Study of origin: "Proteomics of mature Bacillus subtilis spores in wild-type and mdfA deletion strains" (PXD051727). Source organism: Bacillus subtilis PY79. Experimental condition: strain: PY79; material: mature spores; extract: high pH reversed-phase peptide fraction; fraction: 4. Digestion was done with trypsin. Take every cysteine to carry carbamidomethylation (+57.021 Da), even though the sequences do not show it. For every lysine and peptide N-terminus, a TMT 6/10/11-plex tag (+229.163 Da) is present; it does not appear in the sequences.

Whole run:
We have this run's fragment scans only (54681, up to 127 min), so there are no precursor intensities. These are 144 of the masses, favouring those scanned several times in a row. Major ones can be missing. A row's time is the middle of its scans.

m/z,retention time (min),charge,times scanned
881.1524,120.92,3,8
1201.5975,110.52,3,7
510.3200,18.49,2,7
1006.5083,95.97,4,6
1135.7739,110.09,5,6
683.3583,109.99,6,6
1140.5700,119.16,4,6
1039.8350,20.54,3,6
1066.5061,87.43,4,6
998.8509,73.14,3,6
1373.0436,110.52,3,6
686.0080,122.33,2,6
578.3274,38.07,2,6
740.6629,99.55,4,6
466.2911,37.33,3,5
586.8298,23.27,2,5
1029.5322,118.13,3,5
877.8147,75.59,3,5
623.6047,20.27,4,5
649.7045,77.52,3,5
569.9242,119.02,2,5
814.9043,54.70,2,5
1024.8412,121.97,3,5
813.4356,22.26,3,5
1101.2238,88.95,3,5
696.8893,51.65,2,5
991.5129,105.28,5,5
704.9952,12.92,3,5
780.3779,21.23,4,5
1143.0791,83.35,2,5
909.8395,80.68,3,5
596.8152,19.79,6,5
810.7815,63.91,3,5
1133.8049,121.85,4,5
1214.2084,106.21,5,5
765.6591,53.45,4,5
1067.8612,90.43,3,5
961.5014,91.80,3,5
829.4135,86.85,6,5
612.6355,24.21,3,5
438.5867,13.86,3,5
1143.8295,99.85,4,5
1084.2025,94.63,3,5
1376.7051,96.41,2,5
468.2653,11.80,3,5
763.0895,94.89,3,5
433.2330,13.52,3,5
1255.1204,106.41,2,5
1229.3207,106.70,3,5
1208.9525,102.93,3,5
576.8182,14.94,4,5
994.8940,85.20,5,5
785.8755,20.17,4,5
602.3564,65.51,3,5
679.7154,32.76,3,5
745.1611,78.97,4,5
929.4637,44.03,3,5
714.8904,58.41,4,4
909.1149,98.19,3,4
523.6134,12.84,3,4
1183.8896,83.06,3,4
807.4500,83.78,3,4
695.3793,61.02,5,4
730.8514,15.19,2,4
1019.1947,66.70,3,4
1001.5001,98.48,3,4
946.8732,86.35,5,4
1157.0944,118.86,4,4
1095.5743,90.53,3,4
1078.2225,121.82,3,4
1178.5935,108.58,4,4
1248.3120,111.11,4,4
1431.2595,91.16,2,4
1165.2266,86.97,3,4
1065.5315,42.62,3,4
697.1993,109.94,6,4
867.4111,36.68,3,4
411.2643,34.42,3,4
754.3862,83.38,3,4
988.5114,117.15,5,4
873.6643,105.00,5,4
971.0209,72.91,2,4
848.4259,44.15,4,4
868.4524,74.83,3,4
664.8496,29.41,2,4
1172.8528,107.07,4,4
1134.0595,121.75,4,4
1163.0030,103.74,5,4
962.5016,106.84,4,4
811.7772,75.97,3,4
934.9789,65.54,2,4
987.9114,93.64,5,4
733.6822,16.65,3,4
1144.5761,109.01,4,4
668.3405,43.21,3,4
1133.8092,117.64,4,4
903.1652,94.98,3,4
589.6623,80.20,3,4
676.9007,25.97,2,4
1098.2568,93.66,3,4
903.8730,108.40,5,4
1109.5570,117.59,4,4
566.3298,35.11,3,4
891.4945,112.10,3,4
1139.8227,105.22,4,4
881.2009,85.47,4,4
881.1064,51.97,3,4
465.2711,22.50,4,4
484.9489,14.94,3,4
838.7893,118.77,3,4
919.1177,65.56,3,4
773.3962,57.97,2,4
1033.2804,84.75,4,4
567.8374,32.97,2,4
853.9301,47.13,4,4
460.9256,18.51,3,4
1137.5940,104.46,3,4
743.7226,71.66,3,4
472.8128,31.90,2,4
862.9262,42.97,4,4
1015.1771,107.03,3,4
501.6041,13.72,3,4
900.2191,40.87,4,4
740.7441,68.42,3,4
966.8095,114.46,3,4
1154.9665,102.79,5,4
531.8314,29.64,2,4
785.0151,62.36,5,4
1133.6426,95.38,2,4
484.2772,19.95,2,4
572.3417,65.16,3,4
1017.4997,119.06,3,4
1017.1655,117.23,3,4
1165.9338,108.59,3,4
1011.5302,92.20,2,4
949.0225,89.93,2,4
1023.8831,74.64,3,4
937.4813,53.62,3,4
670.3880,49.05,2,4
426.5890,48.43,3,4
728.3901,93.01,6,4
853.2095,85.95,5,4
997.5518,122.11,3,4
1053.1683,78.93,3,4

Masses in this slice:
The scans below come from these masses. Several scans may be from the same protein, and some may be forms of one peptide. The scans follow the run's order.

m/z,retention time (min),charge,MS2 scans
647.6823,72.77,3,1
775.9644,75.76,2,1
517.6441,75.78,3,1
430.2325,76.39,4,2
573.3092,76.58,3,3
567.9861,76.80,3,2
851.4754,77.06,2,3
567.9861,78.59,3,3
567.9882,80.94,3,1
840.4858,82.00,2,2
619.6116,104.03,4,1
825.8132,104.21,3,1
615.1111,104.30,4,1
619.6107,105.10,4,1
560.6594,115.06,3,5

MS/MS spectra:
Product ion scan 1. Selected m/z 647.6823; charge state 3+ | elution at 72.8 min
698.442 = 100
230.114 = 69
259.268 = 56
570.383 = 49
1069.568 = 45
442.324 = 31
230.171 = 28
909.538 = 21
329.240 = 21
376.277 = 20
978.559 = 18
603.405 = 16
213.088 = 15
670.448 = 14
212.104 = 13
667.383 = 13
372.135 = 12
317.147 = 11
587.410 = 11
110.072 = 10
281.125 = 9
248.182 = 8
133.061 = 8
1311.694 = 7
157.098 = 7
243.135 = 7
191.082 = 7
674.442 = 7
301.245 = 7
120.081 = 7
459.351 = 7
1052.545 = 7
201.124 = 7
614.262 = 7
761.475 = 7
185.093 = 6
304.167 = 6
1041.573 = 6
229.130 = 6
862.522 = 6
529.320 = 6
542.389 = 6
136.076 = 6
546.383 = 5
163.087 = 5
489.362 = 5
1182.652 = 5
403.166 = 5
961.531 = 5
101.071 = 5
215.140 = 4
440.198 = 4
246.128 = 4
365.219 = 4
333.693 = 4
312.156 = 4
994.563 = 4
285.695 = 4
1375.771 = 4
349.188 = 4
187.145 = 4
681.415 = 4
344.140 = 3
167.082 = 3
Ion assignments:
133.06  y1
230.11  y2
317.15  y3
329.24  b1
442.32  b2
570.38  b3
698.44  b4
909.54  b6
1069.57  b7
1182.65  b8
1311.69  b9
212.10  y2-H2O
213.09  y2-NH3
681.42  b4-NH3
1052.55  b7-NH3
301.25  a1
542.39  a3
670.45  a4
1041.57  a7
157.10  SP-CO internal
167.08  SP-H2O internal
185.09  SP internal
187.15  TI-CO internal
201.12  VT internal
215.14  TI internal
243.14  LE internal
372.14  PNC internal
403.17  CLE internal
614.26  PNCLE internal
101.07  imm. Q
230.17  tag ion
What it could be:
1) VLQQPNCLEVTISPN (99%)

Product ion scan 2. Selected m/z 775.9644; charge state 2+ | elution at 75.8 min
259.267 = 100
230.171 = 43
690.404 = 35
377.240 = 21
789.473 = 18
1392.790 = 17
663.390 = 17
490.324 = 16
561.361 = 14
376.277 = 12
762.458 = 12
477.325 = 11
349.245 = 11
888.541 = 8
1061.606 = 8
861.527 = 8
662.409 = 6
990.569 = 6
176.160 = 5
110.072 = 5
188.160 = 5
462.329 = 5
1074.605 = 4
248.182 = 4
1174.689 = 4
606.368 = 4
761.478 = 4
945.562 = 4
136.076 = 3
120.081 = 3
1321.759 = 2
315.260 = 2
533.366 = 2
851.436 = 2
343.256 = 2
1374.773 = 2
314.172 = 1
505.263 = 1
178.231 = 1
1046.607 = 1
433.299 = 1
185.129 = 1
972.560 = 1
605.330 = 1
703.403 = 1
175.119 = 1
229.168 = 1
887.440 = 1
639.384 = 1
Ion assignments:
376.28  y1
477.33  y2
606.37  y3
663.39  y4
762.46  y5
861.53  y6
990.57  y7
1061.61  y8
1174.69  y9
377.24  b1
490.32  b2
561.36  b3
690.40  b4
789.47  b5
888.54  b6
945.56  b7
1074.61  b8
972.56  y7-H2O
349.25  a1
462.33  a2
533.37  a3
662.41  a4
761.48  a5
1046.61  a8
185.13  LA internal
314.17  LAE internal
120.08  imm. F
230.17  tag ion
What it could be:
1) FLAEVVGETK (99%)

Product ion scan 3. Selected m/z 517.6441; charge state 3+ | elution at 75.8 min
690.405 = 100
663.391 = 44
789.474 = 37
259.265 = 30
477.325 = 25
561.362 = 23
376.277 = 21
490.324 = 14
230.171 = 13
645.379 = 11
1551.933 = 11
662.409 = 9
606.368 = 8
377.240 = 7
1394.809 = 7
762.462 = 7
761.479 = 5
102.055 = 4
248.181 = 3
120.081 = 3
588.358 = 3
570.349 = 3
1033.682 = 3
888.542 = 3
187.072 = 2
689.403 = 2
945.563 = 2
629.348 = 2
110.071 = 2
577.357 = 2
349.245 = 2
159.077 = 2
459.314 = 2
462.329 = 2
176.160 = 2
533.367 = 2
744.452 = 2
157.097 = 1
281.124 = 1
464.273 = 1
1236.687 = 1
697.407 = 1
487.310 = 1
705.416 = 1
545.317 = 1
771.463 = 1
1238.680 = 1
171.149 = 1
Same neutral mass as scan 2, in a different charge state and at about the same time. The peaks in common include scan 2's b5, b6, b7, y1, y2, y3, y4 and y5.
Ion assignments:
376.28  y1
477.33  y2
606.37  y3
663.39  y4
762.46  y5
377.24  b1
490.32  b2
561.36  b3
690.41  b4
789.47  b5
888.54  b6
945.56  b7
459.31  y2-H2O
588.36  y3-H2O
645.38  y4-H2O
744.45  y5-H2O
771.46  b5-H2O
349.25  a1
462.33  a2
533.37  a3
662.41  a4
761.48  a5
157.10  VG internal
159.08  GE-CO internal
187.07  GE internal
102.06  imm. E
120.08  imm. F
230.17  tag ion
What it could be:
1) FLAEVVGETK (99%)

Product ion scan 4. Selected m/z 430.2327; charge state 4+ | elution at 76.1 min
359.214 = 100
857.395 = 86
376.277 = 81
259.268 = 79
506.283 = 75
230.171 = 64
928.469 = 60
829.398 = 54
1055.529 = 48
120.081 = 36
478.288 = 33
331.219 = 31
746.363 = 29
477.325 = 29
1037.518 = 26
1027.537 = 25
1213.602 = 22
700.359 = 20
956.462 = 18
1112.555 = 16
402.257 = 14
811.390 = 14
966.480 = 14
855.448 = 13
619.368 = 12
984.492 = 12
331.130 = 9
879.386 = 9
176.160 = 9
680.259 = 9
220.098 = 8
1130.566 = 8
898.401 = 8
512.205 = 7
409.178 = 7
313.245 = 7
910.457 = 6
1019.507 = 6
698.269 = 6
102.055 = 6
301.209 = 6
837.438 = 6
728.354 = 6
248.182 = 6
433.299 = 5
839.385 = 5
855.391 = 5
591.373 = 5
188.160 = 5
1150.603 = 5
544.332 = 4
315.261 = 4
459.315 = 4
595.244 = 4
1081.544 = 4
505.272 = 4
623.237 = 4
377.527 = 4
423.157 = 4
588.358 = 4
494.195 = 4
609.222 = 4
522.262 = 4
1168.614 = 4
Relative to scan 2, the neutral mass is about 166.99 Da heavier. Shared peaks include scan 2's y1 and y2. Moved by the same mass: scan 2's b4 to 857.40 (b5 here), b5 to 956.46 (b6 here), b6 to 1055.53 (b7 here), b7 to 1112.56 (b8 here).
Ion assignments:
376.28  y1
477.33  y2
359.21  b1
506.28  b2
619.37  b3
857.40  b5
956.46  b6
1055.53  b7
1112.56  b8
459.32  y2-H2O
588.36  y3-H2O
1081.54  y8-H2O
839.39  b5-H2O
1037.52  b7-H2O
331.22  a1
478.29  a2
591.37  a3
829.40  a5
928.47  a6
1027.54  a7
423.16  E[Cation:Ca]VVG internal
102.06  imm. E
120.08  imm. F
230.17  tag ion
What it could be:
1) EFLAEVVGETK with a calcium ion in place of two protons (+37.947 Da); the site is not settled (90%)

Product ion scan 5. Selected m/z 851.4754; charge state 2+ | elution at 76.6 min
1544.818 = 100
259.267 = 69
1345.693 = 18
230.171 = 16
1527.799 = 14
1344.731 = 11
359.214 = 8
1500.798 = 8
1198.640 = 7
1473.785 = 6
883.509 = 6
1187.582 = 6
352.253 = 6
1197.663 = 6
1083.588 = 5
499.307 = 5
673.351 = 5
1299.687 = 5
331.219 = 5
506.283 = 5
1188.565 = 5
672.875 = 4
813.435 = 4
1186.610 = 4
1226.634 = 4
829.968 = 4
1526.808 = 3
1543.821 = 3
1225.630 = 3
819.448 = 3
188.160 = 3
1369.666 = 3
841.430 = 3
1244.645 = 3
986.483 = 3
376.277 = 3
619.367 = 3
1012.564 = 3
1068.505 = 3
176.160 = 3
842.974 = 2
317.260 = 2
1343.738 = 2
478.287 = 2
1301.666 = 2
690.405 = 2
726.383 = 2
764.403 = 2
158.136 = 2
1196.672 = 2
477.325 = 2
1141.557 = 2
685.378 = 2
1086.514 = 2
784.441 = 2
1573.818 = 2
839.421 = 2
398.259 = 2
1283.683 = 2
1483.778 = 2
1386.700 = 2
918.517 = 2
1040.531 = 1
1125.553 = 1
Ion assignments: none made
What it could be: no confident match

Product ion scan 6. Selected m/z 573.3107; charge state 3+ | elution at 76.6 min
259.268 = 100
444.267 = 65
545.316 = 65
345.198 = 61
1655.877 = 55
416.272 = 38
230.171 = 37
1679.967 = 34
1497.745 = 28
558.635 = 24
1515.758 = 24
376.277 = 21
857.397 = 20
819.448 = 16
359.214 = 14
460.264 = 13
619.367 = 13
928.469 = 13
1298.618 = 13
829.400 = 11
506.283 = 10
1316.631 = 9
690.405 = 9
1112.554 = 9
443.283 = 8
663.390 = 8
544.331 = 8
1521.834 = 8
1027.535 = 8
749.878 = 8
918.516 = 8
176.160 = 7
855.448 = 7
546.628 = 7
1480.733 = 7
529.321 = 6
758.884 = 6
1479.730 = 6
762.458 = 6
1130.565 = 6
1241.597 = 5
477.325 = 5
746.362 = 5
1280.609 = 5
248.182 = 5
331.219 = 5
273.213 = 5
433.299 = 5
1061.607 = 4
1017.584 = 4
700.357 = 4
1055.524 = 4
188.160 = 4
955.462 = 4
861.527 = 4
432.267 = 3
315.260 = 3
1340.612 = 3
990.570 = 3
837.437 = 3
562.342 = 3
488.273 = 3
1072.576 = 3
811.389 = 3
Ion assignments: none made
What it could be: no peptide assigned

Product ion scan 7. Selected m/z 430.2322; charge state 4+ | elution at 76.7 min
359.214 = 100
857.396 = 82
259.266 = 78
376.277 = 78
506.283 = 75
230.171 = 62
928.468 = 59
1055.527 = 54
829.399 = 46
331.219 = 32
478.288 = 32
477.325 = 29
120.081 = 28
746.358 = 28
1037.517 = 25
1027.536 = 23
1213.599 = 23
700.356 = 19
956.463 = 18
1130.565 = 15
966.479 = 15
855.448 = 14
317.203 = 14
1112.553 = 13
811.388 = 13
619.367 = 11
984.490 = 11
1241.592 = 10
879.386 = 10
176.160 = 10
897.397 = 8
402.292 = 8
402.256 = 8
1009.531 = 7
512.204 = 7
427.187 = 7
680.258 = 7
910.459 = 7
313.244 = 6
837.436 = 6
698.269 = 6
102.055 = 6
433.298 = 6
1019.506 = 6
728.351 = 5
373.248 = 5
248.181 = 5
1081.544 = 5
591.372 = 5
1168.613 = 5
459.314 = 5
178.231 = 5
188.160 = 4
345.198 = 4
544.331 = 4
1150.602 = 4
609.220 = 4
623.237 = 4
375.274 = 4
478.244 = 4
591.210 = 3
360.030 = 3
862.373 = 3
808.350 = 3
The same precursor as scan 4. Shared peaks include scan 4's b2, b3, b5, b6, b7, b8, y1 and y2.
Ion assignments:
376.28  y1
477.33  y2
359.21  b1
506.28  b2
619.37  b3
857.40  b5
956.46  b6
1055.53  b7
1112.55  b8
1241.59  b9
459.31  y2-H2O
1081.54  y8-H2O
1037.52  b7-H2O
331.22  a1
478.29  a2
591.37  a3
829.40  a5
928.47  a6
1027.54  a7
1213.60  a9
102.06  imm. E
120.08  imm. F
230.17  tag ion
What it could be:
1) EFLAEVVGETK plus a calcium ion in place of two protons (+37.947 Da), site not determined (90%)

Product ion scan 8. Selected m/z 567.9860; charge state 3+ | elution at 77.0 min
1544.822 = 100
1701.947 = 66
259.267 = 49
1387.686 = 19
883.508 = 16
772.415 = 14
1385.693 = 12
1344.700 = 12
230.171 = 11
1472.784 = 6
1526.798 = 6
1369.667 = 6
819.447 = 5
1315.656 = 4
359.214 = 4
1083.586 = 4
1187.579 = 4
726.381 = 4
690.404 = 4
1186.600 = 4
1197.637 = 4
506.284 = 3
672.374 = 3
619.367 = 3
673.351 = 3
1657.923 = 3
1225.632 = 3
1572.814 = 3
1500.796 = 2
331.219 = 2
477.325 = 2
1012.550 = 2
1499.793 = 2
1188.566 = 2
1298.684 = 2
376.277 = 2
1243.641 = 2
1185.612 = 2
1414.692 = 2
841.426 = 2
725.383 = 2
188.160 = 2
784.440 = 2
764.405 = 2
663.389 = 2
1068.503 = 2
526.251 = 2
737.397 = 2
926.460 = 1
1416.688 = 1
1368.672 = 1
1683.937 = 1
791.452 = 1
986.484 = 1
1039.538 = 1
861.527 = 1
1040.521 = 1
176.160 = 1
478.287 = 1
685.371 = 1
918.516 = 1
Ion assignments: none made
What it could be: no reliable match

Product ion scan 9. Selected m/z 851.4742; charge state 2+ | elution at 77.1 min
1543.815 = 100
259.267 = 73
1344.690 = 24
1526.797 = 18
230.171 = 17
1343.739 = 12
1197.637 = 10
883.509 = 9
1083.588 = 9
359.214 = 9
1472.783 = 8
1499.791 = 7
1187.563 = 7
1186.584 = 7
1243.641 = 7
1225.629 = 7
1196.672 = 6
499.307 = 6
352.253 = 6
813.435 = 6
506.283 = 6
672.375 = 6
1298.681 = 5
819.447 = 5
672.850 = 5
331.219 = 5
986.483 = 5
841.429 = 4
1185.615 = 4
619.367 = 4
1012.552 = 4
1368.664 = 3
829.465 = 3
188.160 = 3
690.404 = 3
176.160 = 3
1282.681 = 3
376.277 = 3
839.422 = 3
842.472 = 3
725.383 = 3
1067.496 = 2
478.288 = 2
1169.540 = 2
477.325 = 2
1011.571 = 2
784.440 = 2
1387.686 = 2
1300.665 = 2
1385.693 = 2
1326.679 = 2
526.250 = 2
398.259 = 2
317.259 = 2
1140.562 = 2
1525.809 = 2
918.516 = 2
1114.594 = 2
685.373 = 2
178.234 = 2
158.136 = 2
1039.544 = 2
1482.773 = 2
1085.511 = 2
Relative to scan 7, this peptide measures about 15.97 Da lighter. Recurring here: that scan's b1, b2, b3, y1 and y2. Moved by the same mass: scan 7's b9 to 1225.63.
Ion assignments:
376.28  y1
477.33  y2
685.37  y4
784.44  y5
883.51  y6
1012.55  y7
1083.59  y8
1196.67  y9
1343.74  y10
672.38  y10(2+)
359.21  b1
506.28  b2
619.37  b3
690.40  b4
819.45  b5
918.52  b6
1225.63  b9
1326.68  b10
331.22  a1
478.29  a2
1197.64  a9
1298.68  a10
842.47  prec-H2O(2+)
230.17  tag ion
What it could be:
1) EFLAEVVGETK + a sodium ion in place of a proton (+21.982 Da) (site open) (90%)

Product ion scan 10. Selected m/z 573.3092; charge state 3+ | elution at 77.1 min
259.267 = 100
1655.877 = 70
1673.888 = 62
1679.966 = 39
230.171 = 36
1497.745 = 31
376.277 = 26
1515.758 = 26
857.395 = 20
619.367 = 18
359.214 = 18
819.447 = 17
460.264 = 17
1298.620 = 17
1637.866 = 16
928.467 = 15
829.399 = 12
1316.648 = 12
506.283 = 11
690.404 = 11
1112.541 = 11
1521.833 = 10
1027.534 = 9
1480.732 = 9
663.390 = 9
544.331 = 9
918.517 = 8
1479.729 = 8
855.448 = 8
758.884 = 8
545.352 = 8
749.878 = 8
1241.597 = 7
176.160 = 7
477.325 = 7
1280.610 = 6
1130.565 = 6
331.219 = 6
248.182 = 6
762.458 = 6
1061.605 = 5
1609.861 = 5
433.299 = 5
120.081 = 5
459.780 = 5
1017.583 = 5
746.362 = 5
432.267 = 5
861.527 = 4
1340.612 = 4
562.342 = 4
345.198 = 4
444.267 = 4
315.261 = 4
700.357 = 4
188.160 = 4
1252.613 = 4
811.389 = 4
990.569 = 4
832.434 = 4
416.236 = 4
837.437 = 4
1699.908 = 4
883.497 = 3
The same neutral mass as scan 4, at another charge. The peaks in common include scan 4's b1, b2, b3, b5, y1 and y2.
Ion assignments:
376.28  y1
477.33  y2
663.39  y4
762.46  y5
861.53  y6
359.21  b1
506.28  b2
619.37  b3
690.40  b4
857.40  b5
1241.60  b9
331.22  a1
829.40  a5
120.08  imm. F
230.17  tag ion
What it could be:
1) EFLAEVVGETK and a calcium ion in place of two protons (+37.947 Da), position not fixed by the fragments (90%)

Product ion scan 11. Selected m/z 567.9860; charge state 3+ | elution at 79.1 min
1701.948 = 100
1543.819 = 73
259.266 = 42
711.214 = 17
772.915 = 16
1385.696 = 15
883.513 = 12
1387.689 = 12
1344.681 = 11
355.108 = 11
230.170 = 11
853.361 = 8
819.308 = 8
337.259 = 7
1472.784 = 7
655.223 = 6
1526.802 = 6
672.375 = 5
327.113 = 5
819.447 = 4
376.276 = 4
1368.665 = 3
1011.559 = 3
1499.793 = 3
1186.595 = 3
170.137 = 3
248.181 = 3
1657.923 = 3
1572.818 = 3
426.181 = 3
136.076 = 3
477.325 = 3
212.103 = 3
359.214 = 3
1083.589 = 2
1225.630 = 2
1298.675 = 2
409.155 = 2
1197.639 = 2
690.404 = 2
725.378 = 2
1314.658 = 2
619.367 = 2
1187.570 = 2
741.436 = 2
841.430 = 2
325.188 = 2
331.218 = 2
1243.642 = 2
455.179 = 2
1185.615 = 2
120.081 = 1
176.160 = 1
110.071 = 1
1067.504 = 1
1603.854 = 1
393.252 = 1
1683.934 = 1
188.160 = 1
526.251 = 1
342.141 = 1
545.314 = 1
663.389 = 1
Ion assignments:
376.28  y1
477.33  y2
883.51  y6
1083.59  y8
672.38  y10(2+)
359.21  b1
619.37  b3
690.40  b4
819.45  b5
1225.63  b9
331.22  a1
1197.64  a9
1701.95  prec
120.08  imm. F
230.17  tag ion
What it could be:
1) EFLAEVVGETK with a sodium ion in place of a proton (+21.982 Da); the site is not settled (40%)
2) anything else (60%)

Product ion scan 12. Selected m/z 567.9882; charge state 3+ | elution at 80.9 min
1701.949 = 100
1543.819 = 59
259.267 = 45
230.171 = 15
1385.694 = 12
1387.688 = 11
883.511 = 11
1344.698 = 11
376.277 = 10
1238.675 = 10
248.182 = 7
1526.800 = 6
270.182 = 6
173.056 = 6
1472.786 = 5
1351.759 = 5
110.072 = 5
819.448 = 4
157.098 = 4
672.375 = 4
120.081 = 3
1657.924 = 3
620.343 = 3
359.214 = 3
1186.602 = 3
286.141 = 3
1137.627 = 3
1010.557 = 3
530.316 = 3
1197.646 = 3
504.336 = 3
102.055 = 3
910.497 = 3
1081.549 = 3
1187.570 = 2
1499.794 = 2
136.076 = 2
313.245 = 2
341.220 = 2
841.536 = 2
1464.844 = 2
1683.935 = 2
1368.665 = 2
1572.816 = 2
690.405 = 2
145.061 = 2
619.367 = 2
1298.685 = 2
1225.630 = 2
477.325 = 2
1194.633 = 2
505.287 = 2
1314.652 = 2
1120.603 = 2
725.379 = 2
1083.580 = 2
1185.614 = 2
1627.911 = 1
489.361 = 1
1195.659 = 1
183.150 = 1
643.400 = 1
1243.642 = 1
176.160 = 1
Ion assignments:
376.28  y1
477.33  y2
883.51  y6
1083.58  y8
672.38  y10(2+)
359.21  b1
619.37  b3
690.41  b4
819.45  b5
1225.63  b9
1701.95  prec
102.06  imm. E
120.08  imm. F
230.17  tag ion
What it could be:
1) EFLAEVVGETK with a sodium ion in place of a proton (+21.982 Da) (unlocalised) (35%)
2) anything else (65%)

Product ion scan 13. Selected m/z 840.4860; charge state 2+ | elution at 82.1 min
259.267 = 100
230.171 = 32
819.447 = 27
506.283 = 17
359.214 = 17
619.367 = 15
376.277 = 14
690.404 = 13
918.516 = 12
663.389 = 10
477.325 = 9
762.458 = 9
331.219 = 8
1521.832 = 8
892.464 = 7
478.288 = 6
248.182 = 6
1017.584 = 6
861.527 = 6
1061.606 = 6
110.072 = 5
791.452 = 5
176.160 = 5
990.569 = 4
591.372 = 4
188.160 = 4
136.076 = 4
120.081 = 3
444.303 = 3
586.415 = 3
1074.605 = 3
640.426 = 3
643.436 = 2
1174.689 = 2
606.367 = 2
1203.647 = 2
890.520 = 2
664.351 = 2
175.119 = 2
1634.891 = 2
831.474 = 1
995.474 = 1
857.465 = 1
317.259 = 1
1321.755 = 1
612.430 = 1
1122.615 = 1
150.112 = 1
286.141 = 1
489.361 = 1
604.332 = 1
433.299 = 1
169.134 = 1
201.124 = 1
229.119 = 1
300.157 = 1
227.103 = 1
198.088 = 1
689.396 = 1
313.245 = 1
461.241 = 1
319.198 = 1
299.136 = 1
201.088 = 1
Compared with scan 9, this peptide measures about 21.98 Da lighter. Recurring here: scan 9's b1, b2, b3, b4, b5, b6, y1 and y2. Moved by the same mass: scan 9's b9 to 1203.65, y4 to 663.39, y5 to 762.46, y6 to 861.53, y7 to 990.57.
Ion assignments:
376.28  y1
477.33  y2
606.37  y3
663.39  y4
762.46  y5
861.53  y6
990.57  y7
1061.61  y8
1174.69  y9
1321.76  y10
359.21  b1
506.28  b2
619.37  b3
690.40  b4
819.45  b5
918.52  b6
1017.58  b7
1074.61  b8
1203.65  b9
331.22  a1
478.29  a2
591.37  a3
791.45  a5
890.52  a6
831.47  prec-H2O(2+)
201.09  AE internal
201.12  EV-CO internal
229.12  EV internal
286.14  VGE internal
300.16  AEV internal
461.24  FLAE internal
120.08  imm. F
230.17  tag ion
What it could be:
1) EFLAEVVGETK (99%)

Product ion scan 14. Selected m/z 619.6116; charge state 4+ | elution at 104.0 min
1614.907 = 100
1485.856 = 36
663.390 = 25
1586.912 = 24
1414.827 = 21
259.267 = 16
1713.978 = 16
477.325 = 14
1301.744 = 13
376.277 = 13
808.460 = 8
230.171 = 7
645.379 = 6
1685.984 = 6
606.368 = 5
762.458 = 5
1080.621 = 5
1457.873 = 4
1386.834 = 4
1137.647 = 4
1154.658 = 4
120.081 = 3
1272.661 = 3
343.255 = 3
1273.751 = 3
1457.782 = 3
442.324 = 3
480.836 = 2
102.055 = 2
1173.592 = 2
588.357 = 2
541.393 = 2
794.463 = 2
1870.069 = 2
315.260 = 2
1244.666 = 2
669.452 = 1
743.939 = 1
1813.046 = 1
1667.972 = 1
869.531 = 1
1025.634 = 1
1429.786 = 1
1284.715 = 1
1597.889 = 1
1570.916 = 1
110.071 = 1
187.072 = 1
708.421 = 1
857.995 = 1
Compared with scan 13, the neutral mass is about 795.46 Da heavier. Shared peaks include scan 13's y1, y2, y3, y4 and y5. Moved by the same mass: that scan's b2 to 1301.74 (b9 here), b3 to 1414.83 (b10 here), b4 to 1485.86 (b11 here), b5 to 1614.91 (b12 here), b6 to 1713.98 (b13 here).
Ion assignments:
376.28  y1
477.33  y2
606.37  y3
663.39  y4
762.46  y5
343.26  b1
442.32  b2
541.39  b3
669.45  b4
869.53  b6
1025.63  b7
1301.74  b9
1414.83  b10
1485.86  b11
1614.91  b12
1713.98  b13
1813.05  b14
1870.07  b15
588.36  y3-H2O
645.38  y4-H2O
1137.65  b8-NH3
1284.72  b9-NH3
1597.89  b12-NH3
315.26  a1
1273.75  a9
1386.83  a10
1457.87  a11
1586.91  a12
1685.98  a13
187.07  GE internal
102.06  imm. E
120.08  imm. F
230.17  tag ion
What it could be:
1) IVVQAEREFLAEVVGETK (99%)

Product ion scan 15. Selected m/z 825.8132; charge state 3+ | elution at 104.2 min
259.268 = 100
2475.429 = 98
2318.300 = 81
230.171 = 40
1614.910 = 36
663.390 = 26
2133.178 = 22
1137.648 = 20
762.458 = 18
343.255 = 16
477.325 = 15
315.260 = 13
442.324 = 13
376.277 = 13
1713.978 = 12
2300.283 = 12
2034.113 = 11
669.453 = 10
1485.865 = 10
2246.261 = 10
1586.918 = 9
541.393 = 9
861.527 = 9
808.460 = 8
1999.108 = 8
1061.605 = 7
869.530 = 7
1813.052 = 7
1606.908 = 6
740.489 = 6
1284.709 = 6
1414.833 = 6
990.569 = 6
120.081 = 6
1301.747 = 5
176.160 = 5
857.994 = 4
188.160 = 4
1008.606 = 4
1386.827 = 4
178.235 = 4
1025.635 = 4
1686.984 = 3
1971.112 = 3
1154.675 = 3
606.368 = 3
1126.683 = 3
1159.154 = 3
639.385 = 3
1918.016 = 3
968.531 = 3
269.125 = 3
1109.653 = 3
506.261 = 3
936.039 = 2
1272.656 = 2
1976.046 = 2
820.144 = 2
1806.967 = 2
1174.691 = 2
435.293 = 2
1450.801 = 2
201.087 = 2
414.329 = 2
Same neutral mass as scan 14, at another charge and at about the same time. Shared peaks include that scan's b12, b13, b14, y1, y2, y3, y4 and y5.
Ion assignments:
376.28  y1
477.33  y2
606.37  y3
663.39  y4
762.46  y5
861.53  y6
990.57  y7
1061.61  y8
1174.69  y9
1450.80  y11
1606.91  y12
2034.11  y16
2133.18  y17
343.26  b1
442.32  b2
541.39  b3
669.45  b4
740.49  b5
869.53  b6
1025.64  b7
1154.68  b8
1301.75  b9
1414.83  b10
1485.87  b11
1614.91  b12
1713.98  b13
1813.05  b14
1999.11  b16
1918.02  y15-NH3
1008.61  b7-NH3
1137.65  b8-NH3
1284.71  b9-NH3
315.26  a1
414.33  a2
1126.68  a8
1386.83  a10
1586.92  a12
1971.11  a16
820.14  prec-NH3(3+)
2475.43  prec
201.09  AE internal
120.08  imm. F
230.17  tag ion
What it could be:
1) IVVQAEREFLAEVVGETK (99%)

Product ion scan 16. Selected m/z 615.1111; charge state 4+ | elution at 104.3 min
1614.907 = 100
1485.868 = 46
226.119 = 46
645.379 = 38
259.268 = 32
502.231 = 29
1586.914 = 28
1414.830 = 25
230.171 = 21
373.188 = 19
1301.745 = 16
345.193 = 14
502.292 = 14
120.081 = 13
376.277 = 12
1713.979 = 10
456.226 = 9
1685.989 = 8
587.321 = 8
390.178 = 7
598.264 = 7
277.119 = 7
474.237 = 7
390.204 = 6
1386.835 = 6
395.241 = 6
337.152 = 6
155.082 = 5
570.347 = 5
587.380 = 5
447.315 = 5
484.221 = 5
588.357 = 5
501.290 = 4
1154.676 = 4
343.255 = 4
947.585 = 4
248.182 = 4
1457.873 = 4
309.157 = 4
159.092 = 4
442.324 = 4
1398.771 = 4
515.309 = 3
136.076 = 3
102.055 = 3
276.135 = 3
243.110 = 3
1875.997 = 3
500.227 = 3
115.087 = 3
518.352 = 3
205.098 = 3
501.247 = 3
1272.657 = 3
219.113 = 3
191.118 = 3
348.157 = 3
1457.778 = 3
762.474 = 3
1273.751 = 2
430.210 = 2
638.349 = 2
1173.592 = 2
Against scan 14, the neutral mass is about 18.00 Da lighter. Recurring here: scan 14's b1, b2, b9, b10, b11, b12, b13 and y1. Shifted by that mass: scan 14's y3 to 588.36, y4 to 645.38.
Ion assignments:
376.28  y1
588.36  y3
645.38  y4
343.26  b1
442.32  b2
1154.68  b8
1301.75  b9
1414.83  b10
1485.87  b11
1614.91  b12
1713.98  b13
570.35  y3-H2O
1273.75  a9
1386.84  a10
1457.87  a11
1586.91  a12
1685.99  a13
277.12  EF internal
390.20  EFL internal
102.06  imm. E
120.08  imm. F
230.17  tag ion
What it could be:
1) IVVQAEREFLAEVVGET[Dehydrated]K (60%)
2) IVVQAEREFLAEVVGE[Dehydrated]TK (30%)
Same sequence; the site is what is uncertain.

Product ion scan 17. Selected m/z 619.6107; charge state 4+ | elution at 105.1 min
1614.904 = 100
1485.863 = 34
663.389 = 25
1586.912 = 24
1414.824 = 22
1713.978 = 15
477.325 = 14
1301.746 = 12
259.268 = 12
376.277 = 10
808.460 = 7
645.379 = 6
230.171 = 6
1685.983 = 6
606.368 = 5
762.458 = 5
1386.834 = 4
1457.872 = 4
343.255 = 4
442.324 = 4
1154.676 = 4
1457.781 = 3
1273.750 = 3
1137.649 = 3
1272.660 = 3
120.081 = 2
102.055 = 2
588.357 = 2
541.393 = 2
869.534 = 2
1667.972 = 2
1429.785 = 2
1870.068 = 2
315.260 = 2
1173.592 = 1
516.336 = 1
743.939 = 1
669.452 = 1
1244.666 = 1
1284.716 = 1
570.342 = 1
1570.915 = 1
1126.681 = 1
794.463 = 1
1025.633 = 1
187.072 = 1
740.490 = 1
Same precursor as scan 14. Recurring here: scan 14's b12, b13, b15, y1, y2, y3, y4 and y5.
Ion assignments:
376.28  y1
477.33  y2
606.37  y3
663.39  y4
762.46  y5
343.26  b1
442.32  b2
541.39  b3
669.45  b4
740.49  b5
869.53  b6
1025.63  b7
1154.68  b8
1301.75  b9
1414.82  b10
1485.86  b11
1614.90  b12
1713.98  b13
1870.07  b15
588.36  y3-H2O
645.38  y4-H2O
1137.65  b8-NH3
1284.72  b9-NH3
315.26  a1
1126.68  a8
1273.75  a9
1386.83  a10
1457.87  a11
1586.91  a12
1685.98  a13
187.07  GE internal
102.06  imm. E
120.08  imm. F
230.17  tag ion
What it could be:
1) IVVQAEREFLAEVVGETK (99%)

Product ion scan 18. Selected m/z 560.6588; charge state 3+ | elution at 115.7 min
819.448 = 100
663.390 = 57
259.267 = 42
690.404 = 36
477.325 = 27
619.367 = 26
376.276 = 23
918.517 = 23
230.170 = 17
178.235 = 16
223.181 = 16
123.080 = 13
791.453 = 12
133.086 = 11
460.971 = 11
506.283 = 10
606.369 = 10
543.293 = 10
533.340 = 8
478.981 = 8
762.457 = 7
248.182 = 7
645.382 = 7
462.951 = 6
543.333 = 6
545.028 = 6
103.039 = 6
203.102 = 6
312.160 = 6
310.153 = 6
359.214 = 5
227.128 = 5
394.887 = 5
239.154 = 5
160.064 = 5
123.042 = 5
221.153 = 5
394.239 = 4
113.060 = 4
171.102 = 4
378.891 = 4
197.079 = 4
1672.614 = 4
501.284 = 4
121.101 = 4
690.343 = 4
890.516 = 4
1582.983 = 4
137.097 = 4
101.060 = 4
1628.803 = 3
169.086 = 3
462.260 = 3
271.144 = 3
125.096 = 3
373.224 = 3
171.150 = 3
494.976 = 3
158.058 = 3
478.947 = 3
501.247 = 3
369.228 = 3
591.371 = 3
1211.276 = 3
Same neutral mass as scan 13, at another charge, but 34 min later. Shared peaks include that scan's b4, b5, b6, y1, y2, y3, y4 and y5.
Ion assignments:
376.28  y1
477.33  y2
606.37  y3
663.39  y4
762.46  y5
359.21  b1
506.28  b2
619.37  b3
690.40  b4
819.45  b5
918.52  b6
645.38  y4-H2O
591.37  a3
791.45  a5
890.52  a6
230.17  tag ion
What it could be:
1) EFLAEVVGETK (99%)

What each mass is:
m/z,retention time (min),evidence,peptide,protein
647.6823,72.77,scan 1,VLQQPNCLEVTISPN,cotE
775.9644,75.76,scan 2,FLAEVVGETK,cotE
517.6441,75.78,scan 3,FLAEVVGETK,cotE
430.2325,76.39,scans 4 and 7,EFLAEVVGETK with a calcium ion in place of two protons (+37.947 Da) (unlocalised),cotE
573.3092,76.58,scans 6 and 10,"EFLAEVVGETK, carrying a calcium ion in place of two protons (+37.947 Da) at an undetermined site",cotE
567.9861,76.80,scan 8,unlabelled,-
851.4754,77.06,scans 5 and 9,"EFLAEVVGETK, carrying a sodium ion in place of a proton (+21.982 Da) at an undetermined site",cotE
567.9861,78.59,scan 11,EFLAEVVGETK with a sodium ion in place of a proton (+21.982 Da) (unlocalised) (only a guess),"cotE, if the peptide is right"
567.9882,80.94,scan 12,"EFLAEVVGETK plus a sodium ion in place of a proton (+21.982 Da), site not determined (only a guess)","cotE, if the peptide is right"
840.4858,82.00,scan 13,EFLAEVVGETK,cotE
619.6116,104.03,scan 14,IVVQAEREFLAEVVGETK,cotE
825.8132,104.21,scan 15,IVVQAEREFLAEVVGETK,cotE
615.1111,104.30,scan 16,IVVQAEREFLAEVVGET[Dehydrated]K (site uncertain),cotE
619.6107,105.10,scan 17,IVVQAEREFLAEVVGETK,cotE
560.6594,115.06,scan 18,EFLAEVVGETK,cotE

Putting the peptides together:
- Scans 1, 2, 3, 4, 7, 9, 10, 13, 14, 15, 16, 17 and 18: 4 peptides of Spore coat protein E (cotE, P14016). These scans cover residues 107-121 and 125-142 of its 181 residues. Scans 11 and 12 may belong here too.